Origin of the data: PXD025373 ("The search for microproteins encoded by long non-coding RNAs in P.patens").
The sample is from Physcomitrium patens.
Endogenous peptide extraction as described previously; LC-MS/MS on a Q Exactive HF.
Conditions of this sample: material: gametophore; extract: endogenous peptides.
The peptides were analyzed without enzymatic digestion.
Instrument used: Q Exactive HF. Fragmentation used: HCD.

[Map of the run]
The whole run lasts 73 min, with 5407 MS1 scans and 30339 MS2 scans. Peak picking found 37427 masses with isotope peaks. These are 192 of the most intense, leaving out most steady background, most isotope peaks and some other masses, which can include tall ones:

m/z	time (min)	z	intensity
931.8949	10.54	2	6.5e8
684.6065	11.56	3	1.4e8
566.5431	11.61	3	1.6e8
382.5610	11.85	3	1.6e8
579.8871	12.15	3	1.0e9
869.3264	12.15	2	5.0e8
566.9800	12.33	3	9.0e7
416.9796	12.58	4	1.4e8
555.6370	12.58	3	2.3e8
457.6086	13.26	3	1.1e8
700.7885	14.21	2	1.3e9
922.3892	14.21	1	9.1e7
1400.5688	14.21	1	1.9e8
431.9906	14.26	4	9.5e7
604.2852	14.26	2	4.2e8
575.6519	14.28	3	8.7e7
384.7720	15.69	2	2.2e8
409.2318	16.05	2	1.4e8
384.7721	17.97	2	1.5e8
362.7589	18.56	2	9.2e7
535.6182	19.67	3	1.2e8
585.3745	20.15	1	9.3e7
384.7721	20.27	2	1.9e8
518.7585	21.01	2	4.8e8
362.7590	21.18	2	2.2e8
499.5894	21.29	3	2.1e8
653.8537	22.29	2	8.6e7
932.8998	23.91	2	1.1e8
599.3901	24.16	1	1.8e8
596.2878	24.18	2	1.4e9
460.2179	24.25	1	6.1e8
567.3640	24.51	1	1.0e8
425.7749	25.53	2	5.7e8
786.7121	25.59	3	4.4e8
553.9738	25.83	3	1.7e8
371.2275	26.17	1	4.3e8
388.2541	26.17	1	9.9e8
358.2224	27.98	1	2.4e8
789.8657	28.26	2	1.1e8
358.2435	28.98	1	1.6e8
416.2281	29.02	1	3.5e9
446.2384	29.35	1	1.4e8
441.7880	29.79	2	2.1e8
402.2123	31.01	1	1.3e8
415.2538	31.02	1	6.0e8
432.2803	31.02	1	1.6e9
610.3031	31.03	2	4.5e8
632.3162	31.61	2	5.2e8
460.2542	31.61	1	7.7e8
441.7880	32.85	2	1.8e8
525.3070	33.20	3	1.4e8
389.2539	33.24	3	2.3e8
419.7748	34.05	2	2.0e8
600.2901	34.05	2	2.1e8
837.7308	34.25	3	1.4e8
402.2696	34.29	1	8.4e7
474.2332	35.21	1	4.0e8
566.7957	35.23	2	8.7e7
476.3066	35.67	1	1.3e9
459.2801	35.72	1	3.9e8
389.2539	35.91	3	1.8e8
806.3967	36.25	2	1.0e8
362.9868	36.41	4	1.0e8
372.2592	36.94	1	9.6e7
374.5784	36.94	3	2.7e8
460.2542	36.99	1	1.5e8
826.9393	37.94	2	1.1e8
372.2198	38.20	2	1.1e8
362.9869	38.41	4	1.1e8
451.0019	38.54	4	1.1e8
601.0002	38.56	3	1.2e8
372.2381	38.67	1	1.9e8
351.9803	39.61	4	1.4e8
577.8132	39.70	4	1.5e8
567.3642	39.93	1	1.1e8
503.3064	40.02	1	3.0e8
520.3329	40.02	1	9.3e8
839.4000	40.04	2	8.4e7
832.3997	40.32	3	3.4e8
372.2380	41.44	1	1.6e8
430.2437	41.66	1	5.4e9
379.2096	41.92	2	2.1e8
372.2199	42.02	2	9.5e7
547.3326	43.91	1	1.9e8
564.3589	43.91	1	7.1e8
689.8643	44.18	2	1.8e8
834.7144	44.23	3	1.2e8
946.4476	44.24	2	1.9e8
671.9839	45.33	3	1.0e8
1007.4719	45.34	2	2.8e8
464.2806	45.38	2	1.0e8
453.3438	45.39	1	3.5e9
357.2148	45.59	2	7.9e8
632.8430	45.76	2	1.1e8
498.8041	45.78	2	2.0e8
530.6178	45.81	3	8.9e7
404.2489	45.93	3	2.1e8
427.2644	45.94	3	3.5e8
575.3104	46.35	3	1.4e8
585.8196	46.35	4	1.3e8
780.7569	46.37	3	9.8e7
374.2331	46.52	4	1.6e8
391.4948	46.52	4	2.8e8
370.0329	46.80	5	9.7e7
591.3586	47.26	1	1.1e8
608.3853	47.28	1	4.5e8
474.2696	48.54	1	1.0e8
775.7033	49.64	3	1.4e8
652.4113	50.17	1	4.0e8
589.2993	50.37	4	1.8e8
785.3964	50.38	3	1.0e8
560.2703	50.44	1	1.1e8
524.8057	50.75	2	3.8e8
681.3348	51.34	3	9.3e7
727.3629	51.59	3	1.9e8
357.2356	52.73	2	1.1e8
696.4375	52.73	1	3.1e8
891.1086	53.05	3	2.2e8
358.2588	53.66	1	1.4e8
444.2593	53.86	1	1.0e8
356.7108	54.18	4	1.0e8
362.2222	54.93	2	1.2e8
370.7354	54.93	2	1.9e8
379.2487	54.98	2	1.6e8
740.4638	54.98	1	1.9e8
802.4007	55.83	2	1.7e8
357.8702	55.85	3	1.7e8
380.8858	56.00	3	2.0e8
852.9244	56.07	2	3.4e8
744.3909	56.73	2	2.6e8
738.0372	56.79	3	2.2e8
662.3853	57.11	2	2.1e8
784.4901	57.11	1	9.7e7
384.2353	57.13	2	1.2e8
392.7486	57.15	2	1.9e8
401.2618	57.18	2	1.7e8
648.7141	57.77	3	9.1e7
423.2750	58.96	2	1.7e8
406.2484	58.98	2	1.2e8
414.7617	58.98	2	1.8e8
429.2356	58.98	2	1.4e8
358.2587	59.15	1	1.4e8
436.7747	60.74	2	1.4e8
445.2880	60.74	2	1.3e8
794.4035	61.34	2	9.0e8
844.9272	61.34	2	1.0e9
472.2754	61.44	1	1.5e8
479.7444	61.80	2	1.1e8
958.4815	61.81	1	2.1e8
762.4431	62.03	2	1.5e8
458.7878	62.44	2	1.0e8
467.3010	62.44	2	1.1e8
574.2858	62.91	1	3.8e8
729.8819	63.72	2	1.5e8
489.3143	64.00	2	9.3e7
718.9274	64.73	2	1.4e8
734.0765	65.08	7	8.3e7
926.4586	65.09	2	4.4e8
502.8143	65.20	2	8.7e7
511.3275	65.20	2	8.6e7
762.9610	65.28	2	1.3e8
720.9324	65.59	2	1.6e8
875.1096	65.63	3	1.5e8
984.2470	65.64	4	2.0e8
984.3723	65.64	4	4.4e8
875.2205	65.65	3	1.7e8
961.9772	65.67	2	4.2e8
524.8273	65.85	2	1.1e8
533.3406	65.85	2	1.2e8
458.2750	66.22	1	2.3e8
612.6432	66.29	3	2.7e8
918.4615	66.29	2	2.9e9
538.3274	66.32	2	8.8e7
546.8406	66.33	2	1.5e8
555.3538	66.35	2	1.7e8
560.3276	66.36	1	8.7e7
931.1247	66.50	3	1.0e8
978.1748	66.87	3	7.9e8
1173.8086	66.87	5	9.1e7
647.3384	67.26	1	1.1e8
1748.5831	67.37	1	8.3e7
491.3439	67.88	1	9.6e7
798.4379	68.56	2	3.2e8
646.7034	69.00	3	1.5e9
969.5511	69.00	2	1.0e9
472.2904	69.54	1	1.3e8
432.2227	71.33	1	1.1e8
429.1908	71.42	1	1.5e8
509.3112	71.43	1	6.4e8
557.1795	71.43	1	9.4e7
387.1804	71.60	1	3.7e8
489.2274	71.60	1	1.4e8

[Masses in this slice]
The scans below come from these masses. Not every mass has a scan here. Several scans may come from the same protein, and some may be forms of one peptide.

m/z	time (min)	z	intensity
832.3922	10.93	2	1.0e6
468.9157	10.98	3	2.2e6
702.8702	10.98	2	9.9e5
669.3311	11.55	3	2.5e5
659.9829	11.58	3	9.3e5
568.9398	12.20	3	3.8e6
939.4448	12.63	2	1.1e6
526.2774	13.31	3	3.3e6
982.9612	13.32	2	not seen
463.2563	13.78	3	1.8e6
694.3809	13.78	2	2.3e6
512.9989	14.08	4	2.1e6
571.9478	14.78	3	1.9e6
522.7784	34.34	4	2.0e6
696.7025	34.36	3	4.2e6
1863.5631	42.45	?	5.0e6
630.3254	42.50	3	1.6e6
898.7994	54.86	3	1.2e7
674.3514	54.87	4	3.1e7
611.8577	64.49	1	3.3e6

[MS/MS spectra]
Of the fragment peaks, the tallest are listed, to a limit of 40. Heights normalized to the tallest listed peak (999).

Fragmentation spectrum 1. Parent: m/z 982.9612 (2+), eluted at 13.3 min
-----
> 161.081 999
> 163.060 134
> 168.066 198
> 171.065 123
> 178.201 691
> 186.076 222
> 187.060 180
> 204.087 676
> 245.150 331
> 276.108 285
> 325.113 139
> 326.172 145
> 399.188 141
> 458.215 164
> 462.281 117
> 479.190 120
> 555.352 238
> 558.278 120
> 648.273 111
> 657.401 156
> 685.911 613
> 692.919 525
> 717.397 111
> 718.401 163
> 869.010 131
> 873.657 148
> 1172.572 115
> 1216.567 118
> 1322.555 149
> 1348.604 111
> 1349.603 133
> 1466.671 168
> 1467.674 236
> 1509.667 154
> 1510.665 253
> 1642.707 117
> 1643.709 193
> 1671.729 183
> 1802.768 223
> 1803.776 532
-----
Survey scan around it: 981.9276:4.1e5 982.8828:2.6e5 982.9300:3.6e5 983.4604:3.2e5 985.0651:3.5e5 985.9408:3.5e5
Likeliest peptide: SAAADTSGATQDKASGAAGTVQ [weak]
Peak identities: {"558.278": "y12-NH3 2+", "1216.567": "y13-NH3"}

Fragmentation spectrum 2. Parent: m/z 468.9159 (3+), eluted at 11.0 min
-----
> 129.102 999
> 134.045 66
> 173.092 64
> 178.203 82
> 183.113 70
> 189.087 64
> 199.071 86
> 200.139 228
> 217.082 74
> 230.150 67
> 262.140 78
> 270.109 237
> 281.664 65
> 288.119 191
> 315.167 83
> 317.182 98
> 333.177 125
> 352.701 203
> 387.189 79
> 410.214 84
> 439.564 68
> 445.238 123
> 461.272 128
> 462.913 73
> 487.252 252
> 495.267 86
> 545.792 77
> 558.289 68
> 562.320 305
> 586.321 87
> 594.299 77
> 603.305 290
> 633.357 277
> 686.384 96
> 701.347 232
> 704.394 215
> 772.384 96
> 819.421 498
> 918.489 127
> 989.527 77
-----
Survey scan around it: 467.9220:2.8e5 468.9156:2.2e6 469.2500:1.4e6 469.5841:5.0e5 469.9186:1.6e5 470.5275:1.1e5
Likeliest peptide: AKDTAVDAATKAKD [very strong]
Peak identities: {"134.045": "y1", "173.092": "internal-TA", "183.113": "b2-NH3", "189.087": "internal-DT-CO", "199.071": "internal-DT-H2O", "200.139": "b2", "217.082": "internal-DT", "230.150": "internal-TK", "262.140": "y2", "270.109": "internal-DTA-H2O", "281.664": "y5 2+", "288.119": "internal-DTA", "315.167": "b3", "317.182": "y6 2+", "333.177": "y3", "352.701": "y7 2+", "387.189": "internal-DTAV", "410.214": "y8 2+", "445.238": "y13 3+", "461.272": "y4", "462.913": "parent-H2O 3+", "487.252": "b5", "495.267": "y10 2+", "545.792": "y11 2+", "562.320": "y5", "586.321": "b6", "594.299": "y12-H2O 2+", "603.305": "y12 2+", "633.357": "y6", "686.384": "y7-H2O", "701.347": "b7", "704.394": "y7", "772.384": "b8", "819.421": "y8", "918.489": "y9", "989.527": "y10"}

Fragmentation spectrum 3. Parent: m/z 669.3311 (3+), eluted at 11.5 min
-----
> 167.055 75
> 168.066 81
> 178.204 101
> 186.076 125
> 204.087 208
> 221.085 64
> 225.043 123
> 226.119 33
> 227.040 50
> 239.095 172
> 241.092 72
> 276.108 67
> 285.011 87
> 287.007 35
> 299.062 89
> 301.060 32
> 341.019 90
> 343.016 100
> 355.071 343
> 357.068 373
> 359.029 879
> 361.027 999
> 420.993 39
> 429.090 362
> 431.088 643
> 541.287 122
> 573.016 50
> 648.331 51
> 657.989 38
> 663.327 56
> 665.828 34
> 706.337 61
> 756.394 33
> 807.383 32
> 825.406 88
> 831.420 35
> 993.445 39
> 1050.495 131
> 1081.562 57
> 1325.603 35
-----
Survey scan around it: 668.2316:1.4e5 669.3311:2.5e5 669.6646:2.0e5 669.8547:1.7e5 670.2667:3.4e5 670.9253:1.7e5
Likeliest peptide: DKVNQAKSAAADTSGATQDK [weak]
Peak identities: {"226.119": "b2-H2O", "663.327": "parent-H2O 3+", "706.337": "y7", "807.383": "y8", "993.445": "y10"}

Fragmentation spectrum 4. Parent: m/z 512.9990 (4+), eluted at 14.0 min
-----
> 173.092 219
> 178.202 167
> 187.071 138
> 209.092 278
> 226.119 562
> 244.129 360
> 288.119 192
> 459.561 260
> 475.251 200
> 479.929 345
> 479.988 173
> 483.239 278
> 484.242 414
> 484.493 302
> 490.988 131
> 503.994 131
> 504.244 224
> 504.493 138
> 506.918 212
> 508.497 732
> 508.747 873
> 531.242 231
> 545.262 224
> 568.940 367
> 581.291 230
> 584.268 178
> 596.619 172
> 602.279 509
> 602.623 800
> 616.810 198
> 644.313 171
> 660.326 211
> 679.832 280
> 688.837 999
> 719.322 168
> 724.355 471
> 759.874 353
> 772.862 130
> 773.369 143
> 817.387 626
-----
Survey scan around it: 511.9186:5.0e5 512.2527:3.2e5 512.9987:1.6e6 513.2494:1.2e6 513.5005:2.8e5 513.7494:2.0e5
Likeliest peptide: DKTADAAGSAKDKADEAKDAA [very strong]
Peak identities: {"173.092": "b3 2+", "187.071": "internal-AD", "226.119": "b2-H2O", "244.129": "b2", "288.119": "internal-TAD", "459.561": "y14 3+", "475.251": "y5", "483.239": "y15 3+", "484.242": "y20 4+", "484.493": "y20 4+ 13C", "506.918": "y16 3+", "508.497": "parent-H2O 4+", "508.747": "parent-H2O 4+ 13C", "531.242": "b5", "545.262": "y17 3+", "568.940": "y18 3+", "581.291": "y11 2+", "584.268": "b6-H2O", "602.279": "b6", "602.623": "y19 3+", "616.810": "y12 2+", "660.326": "y13 2+", "679.832": "y14-H2O 2+", "688.837": "y14 2+", "719.322": "y7", "724.355": "y15 2+", "759.874": "y16 2+", "817.387": "y17 2+"}

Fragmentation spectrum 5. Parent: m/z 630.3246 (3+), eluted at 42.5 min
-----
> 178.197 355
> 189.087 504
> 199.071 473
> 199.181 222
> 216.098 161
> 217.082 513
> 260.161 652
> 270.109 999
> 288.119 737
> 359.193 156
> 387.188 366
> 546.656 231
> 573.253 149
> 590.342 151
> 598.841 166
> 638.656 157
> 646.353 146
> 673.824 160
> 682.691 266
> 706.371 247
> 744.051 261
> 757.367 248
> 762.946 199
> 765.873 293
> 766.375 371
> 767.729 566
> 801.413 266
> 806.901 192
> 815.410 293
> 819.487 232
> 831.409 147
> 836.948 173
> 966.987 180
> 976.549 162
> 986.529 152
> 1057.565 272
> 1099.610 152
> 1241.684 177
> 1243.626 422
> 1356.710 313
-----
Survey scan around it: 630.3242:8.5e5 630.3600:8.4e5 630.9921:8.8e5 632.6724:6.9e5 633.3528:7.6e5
Likeliest peptide: DTAVDAATKAKDTAGNVLQ [strong]
Peak identities: {"189.087": "a2", "199.071": "b2-H2O", "217.082": "b2", "260.161": "y2", "270.109": "b3-H2O", "288.119": "b3", "359.193": "a4", "387.188": "b4", "573.253": "b6", "757.367": "b16-NH3 2+", "765.873": "b16 2+", "766.375": "b16 2+ 13C", "806.901": "b17-NH3 2+", "815.410": "b17 2+", "836.948": "y17 2+"}

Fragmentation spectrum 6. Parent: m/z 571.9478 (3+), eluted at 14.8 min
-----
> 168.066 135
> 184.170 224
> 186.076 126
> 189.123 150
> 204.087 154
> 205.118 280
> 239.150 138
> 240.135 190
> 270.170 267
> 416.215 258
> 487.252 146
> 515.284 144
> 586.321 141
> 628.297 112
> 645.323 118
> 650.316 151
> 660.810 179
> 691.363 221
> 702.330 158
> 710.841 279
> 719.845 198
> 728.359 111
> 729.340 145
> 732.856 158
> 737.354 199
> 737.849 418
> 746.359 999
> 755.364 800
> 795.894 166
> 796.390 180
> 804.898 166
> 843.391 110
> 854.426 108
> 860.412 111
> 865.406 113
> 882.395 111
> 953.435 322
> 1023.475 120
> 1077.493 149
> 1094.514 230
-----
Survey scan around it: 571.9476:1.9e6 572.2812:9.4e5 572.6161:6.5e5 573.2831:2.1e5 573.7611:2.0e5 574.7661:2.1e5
Likeliest peptide: QKTSEATNYAKDTAVS [very strong]
Peak identities: {"205.118": "y2", "239.150": "b2-H2O", "240.135": "b2-NH3", "416.215": "internal-AKDT", "628.297": "b6-NH3", "645.323": "b6", "660.810": "b12-NH3 2+", "691.363": "y7", "710.841": "b13-H2O 2+", "719.845": "b13 2+", "728.359": "b7-H2O", "729.340": "y14 2+", "755.364": "b14 2+", "795.894": "b15-H2O 2+", "796.390": "b15-NH3 2+", "804.898": "b15 2+", "843.391": "b8-NH3", "854.426": "y8", "860.412": "b8", "1023.475": "b9", "1077.493": "b10-NH3", "1094.514": "b10"}

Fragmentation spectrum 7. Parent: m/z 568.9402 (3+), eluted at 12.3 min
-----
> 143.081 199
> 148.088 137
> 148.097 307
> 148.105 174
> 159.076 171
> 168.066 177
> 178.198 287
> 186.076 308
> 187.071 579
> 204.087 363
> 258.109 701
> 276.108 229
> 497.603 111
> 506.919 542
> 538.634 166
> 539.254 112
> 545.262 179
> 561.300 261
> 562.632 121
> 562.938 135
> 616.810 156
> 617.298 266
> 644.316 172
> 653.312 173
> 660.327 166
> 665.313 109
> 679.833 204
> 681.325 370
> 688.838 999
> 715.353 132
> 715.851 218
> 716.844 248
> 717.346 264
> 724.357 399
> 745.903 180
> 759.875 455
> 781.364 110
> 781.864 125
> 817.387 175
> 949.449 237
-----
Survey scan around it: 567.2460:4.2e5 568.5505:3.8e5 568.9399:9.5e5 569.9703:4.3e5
Against scan 4, this peptide measures about 344.17 Da lighter. Shared peaks include that scan's y12 2+, y13 2+, y14 2+, y15 2+, y16 2+, y16 3+, y17 2+ and y17 3+. Shifted by that mass: that scan's b5 to 187.071 (b2 here), b6 to 258.109 (b3 here).
Likeliest peptide: ADAAGSAKDKADEAKDAA [strong]
Peak identities: {"143.081": "y2-H2O", "159.076": "a2", "187.071": "b2", "258.109": "b3", "506.919": "y16 3+", "545.262": "y17 3+", "562.938": "parent-H2O 3+", "616.810": "y12 2+", "660.327": "y13 2+", "679.833": "y14-H2O 2+", "688.838": "y14 2+", "715.353": "b15 2+", "715.851": "b15 2+ 13C", "724.357": "y15 2+", "759.875": "y16 2+", "817.387": "y17 2+"}

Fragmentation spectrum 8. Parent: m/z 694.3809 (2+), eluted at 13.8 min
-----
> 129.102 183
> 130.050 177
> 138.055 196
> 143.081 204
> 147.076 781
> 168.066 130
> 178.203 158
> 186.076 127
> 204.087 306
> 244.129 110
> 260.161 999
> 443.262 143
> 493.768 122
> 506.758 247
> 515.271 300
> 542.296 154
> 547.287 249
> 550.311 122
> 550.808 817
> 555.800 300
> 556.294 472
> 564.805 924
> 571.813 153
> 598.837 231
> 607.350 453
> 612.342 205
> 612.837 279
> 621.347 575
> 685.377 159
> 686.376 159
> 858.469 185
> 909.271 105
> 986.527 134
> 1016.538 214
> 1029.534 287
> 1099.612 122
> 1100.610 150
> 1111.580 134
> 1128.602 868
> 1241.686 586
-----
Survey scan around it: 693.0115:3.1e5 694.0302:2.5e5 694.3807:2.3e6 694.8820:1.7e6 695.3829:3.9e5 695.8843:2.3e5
Relative to scan 5, this peptide measures about 501.20 Da lighter. The peaks in common include scan 5's y2. Moved by the same mass, divided by the ion's charge: that scan's b16 2+ to 515.271 (b11 2+ here), b17 2+ to 564.805 (b12 2+ here).
Likeliest peptide: AATKAKDTAGNVLQ [very strong]
Peak identities: {"130.050": "y1-NH3", "143.081": "b2", "147.076": "y1", "244.129": "b3", "260.161": "y2", "443.262": "b5", "506.758": "b11-NH3 2+", "515.271": "b11 2+", "555.800": "b12-H2O 2+", "556.294": "b12-NH3 2+", "564.805": "b12 2+", "612.342": "b13-H2O 2+", "612.837": "b13-NH3 2+", "621.347": "b13 2+", "685.377": "parent-H2O 2+", "858.469": "b9", "1016.538": "y10", "1029.534": "b11", "1100.610": "a12", "1111.580": "b12-NH3", "1128.602": "b12", "1241.686": "b13"}

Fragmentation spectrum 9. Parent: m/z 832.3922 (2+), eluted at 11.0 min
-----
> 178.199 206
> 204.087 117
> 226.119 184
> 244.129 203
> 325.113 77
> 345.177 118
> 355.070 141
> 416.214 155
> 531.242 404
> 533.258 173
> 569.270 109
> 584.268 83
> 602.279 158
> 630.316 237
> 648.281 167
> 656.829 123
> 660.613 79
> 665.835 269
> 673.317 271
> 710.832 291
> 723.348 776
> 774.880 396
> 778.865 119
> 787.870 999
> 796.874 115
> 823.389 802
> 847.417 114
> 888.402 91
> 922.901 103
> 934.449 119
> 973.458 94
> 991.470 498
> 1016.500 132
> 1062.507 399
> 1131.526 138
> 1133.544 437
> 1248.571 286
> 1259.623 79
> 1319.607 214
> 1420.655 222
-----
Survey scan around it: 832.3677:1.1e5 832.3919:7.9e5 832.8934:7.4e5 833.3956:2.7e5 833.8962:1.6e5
Against scan 4, this peptide measures about 385.20 Da lighter. The peaks in common include scan 4's b2, b5 and b6.
Likeliest peptide: DKTADAAGSAKDKADEA [very strong]
Peak identities: {"226.119": "b2-H2O", "244.129": "b2", "345.177": "b3", "416.214": "b4", "531.242": "b5", "533.258": "y5", "584.268": "b6-H2O", "602.279": "b6", "630.316": "b13 2+", "648.281": "y6", "656.829": "b14-H2O 2+", "665.835": "b14 2+", "673.317": "b7", "710.832": "y15 2+", "723.348": "b15 2+", "774.880": "y16 2+", "778.865": "b16-H2O 2+", "787.870": "b16 2+", "823.389": "parent-H2O 2+", "847.417": "y8", "888.402": "b10", "934.449": "y9", "973.458": "y10-H2O", "991.470": "y10", "1016.500": "b11", "1062.507": "y11", "1131.526": "b12", "1133.544": "y12", "1248.571": "y13", "1259.623": "b13", "1319.607": "y14", "1420.655": "y15"}

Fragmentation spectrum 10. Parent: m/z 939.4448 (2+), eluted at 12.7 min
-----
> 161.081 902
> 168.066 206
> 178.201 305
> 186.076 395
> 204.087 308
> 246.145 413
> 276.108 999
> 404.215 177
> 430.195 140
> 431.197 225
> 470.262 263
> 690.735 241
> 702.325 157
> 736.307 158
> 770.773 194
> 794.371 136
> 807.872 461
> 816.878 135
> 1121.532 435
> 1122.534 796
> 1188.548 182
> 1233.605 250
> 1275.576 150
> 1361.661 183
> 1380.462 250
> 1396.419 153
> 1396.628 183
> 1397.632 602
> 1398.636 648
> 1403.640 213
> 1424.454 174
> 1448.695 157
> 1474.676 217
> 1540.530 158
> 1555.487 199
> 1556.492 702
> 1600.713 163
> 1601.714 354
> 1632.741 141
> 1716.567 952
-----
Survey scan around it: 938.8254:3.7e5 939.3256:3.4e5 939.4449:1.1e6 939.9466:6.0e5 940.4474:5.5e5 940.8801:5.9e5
Likeliest peptide: AAADTSGATQDKASGAAGTVQ [strong]
Peak identities: {"246.145": "y2", "404.215": "y4", "430.195": "b5", "702.325": "b16 2+", "807.872": "b19-H2O 2+", "816.878": "b19 2+", "1188.548": "b13", "1233.605": "y13", "1275.576": "b14", "1361.661": "y15", "1403.640": "b16", "1448.695": "y16", "1474.676": "b17", "1632.741": "b19"}

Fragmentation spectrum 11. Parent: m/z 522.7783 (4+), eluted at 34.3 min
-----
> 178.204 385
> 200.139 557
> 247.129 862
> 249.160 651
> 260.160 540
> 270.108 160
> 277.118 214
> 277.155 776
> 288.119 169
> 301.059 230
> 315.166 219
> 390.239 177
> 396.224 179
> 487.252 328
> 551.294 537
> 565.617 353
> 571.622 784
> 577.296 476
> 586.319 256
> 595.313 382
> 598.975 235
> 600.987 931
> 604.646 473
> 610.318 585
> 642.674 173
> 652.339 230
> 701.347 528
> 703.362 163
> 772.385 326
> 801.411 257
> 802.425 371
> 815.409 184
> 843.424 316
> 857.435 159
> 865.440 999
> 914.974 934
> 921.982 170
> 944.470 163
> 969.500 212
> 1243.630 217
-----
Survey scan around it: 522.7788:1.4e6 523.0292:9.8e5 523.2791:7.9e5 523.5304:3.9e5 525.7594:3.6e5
Against scan 5, the neutral mass is about 199.13 Da heavier. Recurring here: scan 5's y2. Shifted by that mass, divided by the ion's charge: that scan's b3 to 487.252 (b5 here), b4 to 586.319 (b6 here), b6 to 772.385 (b8 here), b16 2+ to 865.440 (b18 2+ here), b17 2+ to 914.974 (b19 2+ here).
Likeliest peptide: AKDTAVDAATKAKDTAGNVLQ [very strong]
Peak identities: {"200.139": "b2", "260.160": "y2", "270.108": "internal-DTA-H2O", "288.119": "internal-DTA", "315.166": "b3", "487.252": "b5", "577.296": "b18 3+", "586.319": "b6", "610.318": "b19 3+", "701.347": "b7", "772.385": "b8", "843.424": "b9", "865.440": "b18 2+", "914.974": "b19 2+", "944.470": "b10"}

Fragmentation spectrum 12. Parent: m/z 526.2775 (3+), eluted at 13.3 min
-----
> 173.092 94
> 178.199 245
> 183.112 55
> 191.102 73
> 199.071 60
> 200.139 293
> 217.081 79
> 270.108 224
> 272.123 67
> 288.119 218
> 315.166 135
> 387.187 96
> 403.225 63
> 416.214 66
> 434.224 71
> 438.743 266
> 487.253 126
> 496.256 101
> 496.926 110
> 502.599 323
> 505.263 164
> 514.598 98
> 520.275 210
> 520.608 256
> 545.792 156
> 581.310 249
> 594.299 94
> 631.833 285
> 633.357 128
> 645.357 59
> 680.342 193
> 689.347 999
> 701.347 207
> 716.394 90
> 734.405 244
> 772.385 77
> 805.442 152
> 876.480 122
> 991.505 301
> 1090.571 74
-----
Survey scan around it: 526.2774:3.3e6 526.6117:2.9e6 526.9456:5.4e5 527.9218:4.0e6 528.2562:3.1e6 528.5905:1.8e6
Relative to scan 2, this peptide measures about 172.08 Da heavier. The peaks in common include that scan's b2, b3, b5, b7 and b8. Moved by the same mass: that scan's y2 to 434.224 (y4 here), y3 to 505.263 (y5 here), y4 to 633.357 (y6 here), y5 to 734.405 (y7 here), y6 to 805.442 (y8 here).
Likeliest peptide: AKDTAVDAATKAKDTA [very strong]
Peak identities: {"173.092": "y2-H2O", "183.112": "b2-NH3", "191.102": "y2", "199.071": "internal-DT-H2O", "200.139": "b2", "217.081": "internal-DT", "288.119": "y3-H2O", "315.166": "b3", "387.187": "internal-DTAV", "403.225": "y8 2+", "416.214": "b4", "434.224": "y4", "438.743": "y9 2+", "487.253": "b5", "496.256": "y10 2+", "502.599": "y15 3+", "505.263": "y5", "520.275": "parent-H2O 3+", "520.608": "parent-NH3 3+", "545.792": "y11 2+", "581.310": "y12 2+", "631.833": "y13 2+", "633.357": "y6", "680.342": "y14-H2O 2+", "689.347": "y14 2+", "701.347": "b7", "716.394": "y7-H2O", "734.405": "y7", "772.385": "b8", "805.442": "y8", "876.480": "y9", "991.505": "y10", "1090.571": "y11"}

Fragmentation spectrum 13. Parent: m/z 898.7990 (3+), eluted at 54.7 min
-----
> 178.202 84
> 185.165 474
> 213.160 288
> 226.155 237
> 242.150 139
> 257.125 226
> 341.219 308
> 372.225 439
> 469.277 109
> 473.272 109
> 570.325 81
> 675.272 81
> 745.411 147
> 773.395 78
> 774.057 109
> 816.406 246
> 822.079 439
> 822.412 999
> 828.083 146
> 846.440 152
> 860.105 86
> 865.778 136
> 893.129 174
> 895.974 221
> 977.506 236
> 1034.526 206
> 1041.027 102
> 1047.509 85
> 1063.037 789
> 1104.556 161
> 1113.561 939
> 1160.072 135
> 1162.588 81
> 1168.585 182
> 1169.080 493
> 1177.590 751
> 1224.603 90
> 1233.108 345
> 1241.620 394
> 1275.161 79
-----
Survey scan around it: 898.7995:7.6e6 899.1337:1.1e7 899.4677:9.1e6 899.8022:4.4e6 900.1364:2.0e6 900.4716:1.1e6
Likeliest peptide: VLQQTGNYVSDAFNRAKETVTPKQ [strong]
Peak identities: {"185.165": "a2", "213.160": "b2", "226.155": "internal-PK", "242.150": "internal-LQ", "257.125": "internal-QQ", "341.219": "b3", "372.225": "y3", "469.277": "b4", "473.272": "y4", "570.325": "b5", "745.411": "y13 2+", "828.083": "y22 3+", "846.440": "y15 2+", "865.778": "y23 3+", "893.129": "parent-NH3 3+", "895.974": "y16 2+", "977.506": "y17 2+", "1034.526": "y18 2+", "1063.037": "y19 2+", "1104.556": "y20-H2O 2+", "1113.561": "y20 2+", "1168.585": "y21-H2O 2+", "1169.080": "y21-NH3 2+", "1177.590": "y21 2+", "1233.108": "y22-NH3 2+", "1241.620": "y22 2+"}

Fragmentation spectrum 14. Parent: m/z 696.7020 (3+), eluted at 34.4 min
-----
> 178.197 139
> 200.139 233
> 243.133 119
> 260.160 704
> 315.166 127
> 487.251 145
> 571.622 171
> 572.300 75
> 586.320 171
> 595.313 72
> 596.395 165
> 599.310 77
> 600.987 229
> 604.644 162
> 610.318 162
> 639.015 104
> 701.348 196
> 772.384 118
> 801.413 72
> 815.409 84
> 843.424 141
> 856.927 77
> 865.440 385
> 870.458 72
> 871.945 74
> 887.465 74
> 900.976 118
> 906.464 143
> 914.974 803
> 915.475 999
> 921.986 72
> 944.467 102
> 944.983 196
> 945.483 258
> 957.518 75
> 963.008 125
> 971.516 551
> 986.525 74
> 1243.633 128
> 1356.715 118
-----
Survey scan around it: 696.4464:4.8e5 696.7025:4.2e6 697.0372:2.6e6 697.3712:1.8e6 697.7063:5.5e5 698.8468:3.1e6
Same neutral mass as scan 11, at another charge and at about the same time. The peaks in common include that scan's b6, b7, b8, b9, b10, b18 2+, b19 2+ and y2.
Likeliest peptide: AKDTAVDAATKAKDTAGNVLQ [very strong]
Peak identities: {"200.139": "b2", "243.133": "y2-NH3", "260.160": "y2", "315.166": "b3", "487.251": "b5", "572.300": "b12 2+", "586.320": "b6", "701.348": "b7", "772.384": "b8", "843.424": "b9", "856.927": "b18-NH3 2+", "865.440": "b18 2+", "887.465": "y18 2+", "906.464": "b19-NH3 2+", "914.974": "b19 2+", "915.475": "b19 2+ 13C", "944.467": "b10", "944.983": "y19 2+", "945.483": "y19 2+ 13C", "963.008": "b20-NH3 2+", "971.516": "b20 2+"}

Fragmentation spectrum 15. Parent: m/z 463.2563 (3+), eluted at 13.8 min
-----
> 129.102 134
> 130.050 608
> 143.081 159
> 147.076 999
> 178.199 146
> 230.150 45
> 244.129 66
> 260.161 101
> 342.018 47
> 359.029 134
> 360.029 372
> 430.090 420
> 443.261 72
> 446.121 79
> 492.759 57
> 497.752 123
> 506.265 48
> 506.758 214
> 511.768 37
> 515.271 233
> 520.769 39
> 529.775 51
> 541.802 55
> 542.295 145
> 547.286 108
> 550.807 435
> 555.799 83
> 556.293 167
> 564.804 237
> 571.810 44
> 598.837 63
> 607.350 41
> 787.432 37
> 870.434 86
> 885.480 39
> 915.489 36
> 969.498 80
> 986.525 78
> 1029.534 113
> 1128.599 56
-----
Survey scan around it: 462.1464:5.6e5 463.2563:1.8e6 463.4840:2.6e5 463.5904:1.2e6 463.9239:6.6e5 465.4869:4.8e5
The same neutral mass as scan 8, at another charge and at about the same time. The peaks in common include scan 8's b3, b5, b11, b11 2+, b12, b12 2+, y1 and y2.
Likeliest peptide: AATKAKDTAGNVLQ [very strong]
Peak identities: {"130.050": "y1-NH3", "143.081": "b2", "147.076": "y1", "230.150": "internal-TK", "244.129": "b3", "260.161": "y2", "443.261": "b5", "506.265": "b11-H2O 2+", "506.758": "b11-NH3 2+", "515.271": "b11 2+", "555.799": "b12-H2O 2+", "556.293": "b12-NH3 2+", "564.804": "b12 2+", "787.432": "b8", "915.489": "b10", "1029.534": "b11", "1128.599": "b12"}

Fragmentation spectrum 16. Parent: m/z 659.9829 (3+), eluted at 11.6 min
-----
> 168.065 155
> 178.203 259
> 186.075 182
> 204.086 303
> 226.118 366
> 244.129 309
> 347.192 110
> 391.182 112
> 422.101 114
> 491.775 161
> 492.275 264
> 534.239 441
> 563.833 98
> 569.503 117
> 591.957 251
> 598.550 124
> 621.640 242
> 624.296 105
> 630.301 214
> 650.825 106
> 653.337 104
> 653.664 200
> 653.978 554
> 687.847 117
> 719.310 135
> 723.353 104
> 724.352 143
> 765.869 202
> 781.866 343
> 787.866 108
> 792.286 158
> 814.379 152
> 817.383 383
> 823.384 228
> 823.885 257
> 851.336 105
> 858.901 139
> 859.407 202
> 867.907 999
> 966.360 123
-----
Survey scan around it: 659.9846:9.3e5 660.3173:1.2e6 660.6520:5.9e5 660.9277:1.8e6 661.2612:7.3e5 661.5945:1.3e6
Compared with scan 4, the neutral mass is about 71.04 Da lighter. The peaks in common include that scan's b2. Moved by the same mass, divided by the ion's charge: that scan's y16 2+ to 724.352 (y15 2+ here), y17 2+ to 781.866 (y16 2+ here).
Likeliest peptide: DKTADAAGSAKDKADEAKDA [strong]
Peak identities: {"226.118": "b2-H2O", "244.129": "b2", "621.640": "y19 3+", "653.978": "parent-H2O 3+", "724.352": "y15 2+", "781.866": "y16 2+", "787.866": "b16 2+", "814.379": "b17-H2O 2+", "823.384": "b17 2+", "823.885": "b17 2+ 13C", "858.901": "y18-H2O 2+", "859.407": "y18-H2O 2+ 13C", "867.907": "y18 2+"}

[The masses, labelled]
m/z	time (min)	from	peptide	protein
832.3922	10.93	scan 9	DKTADAAGSAKDKADEA	Uncharacterized protein (A9SU25)
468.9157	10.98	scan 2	AKDTAVDAATKAKD	Uncharacterized protein (A9SU25)
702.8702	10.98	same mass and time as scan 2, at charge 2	AKDTAVDAATKAKD	Uncharacterized protein (A9SU25)
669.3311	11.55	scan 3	DKVNQAKSAAADTSGATQDK (uncertain)	Uncharacterized protein (A9SU25), if the peptide is right
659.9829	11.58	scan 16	DKTADAAGSAKDKADEAKDA	Uncharacterized protein (A9SU25)
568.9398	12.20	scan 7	ADAAGSAKDKADEAKDAA	Uncharacterized protein (A9SU25)
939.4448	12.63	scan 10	AAADTSGATQDKASGAAGTVQ	Uncharacterized protein (A9SU25)
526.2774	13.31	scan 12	AKDTAVDAATKAKDTA	Uncharacterized protein (A9SU25)
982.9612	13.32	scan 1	SAAADTSGATQDKASGAAGTVQ (only a guess)	Uncharacterized protein (A9SU25), if the peptide is right
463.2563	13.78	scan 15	AATKAKDTAGNVLQ	Uncharacterized protein (A9SU25)
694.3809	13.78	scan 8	AATKAKDTAGNVLQ	Uncharacterized protein (A9SU25)
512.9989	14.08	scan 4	DKTADAAGSAKDKADEAKDAA	Uncharacterized protein (A9SU25)
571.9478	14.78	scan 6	QKTSEATNYAKDTAVS	Uncharacterized protein (A9SU25)
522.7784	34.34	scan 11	AKDTAVDAATKAKDTAGNVLQ	Uncharacterized protein (A9SU25)
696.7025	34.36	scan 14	AKDTAVDAATKAKDTAGNVLQ	Uncharacterized protein (A9SU25)
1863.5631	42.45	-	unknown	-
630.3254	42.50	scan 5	DTAVDAATKAKDTAGNVLQ	Uncharacterized protein (A9SU25)
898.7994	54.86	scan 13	VLQQTGNYVSDAFNRAKETVTPKQ	Uncharacterized protein (A9SU25)
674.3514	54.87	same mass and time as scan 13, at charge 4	VLQQTGNYVSDAFNRAKETVTPKQ	Uncharacterized protein (A9SU25)
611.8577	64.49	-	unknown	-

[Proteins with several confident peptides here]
- Scans 2, 4, 5, 6, 7, 8, 9, 10, 11, 12, 13, 14, 15 and 16: 12 peptides of Uncharacterized protein (LOC112289950, A9SU25). These scans cover residues 71-91 and 112-190 of its 190 residues. Scans 1 and 3 may belong here too.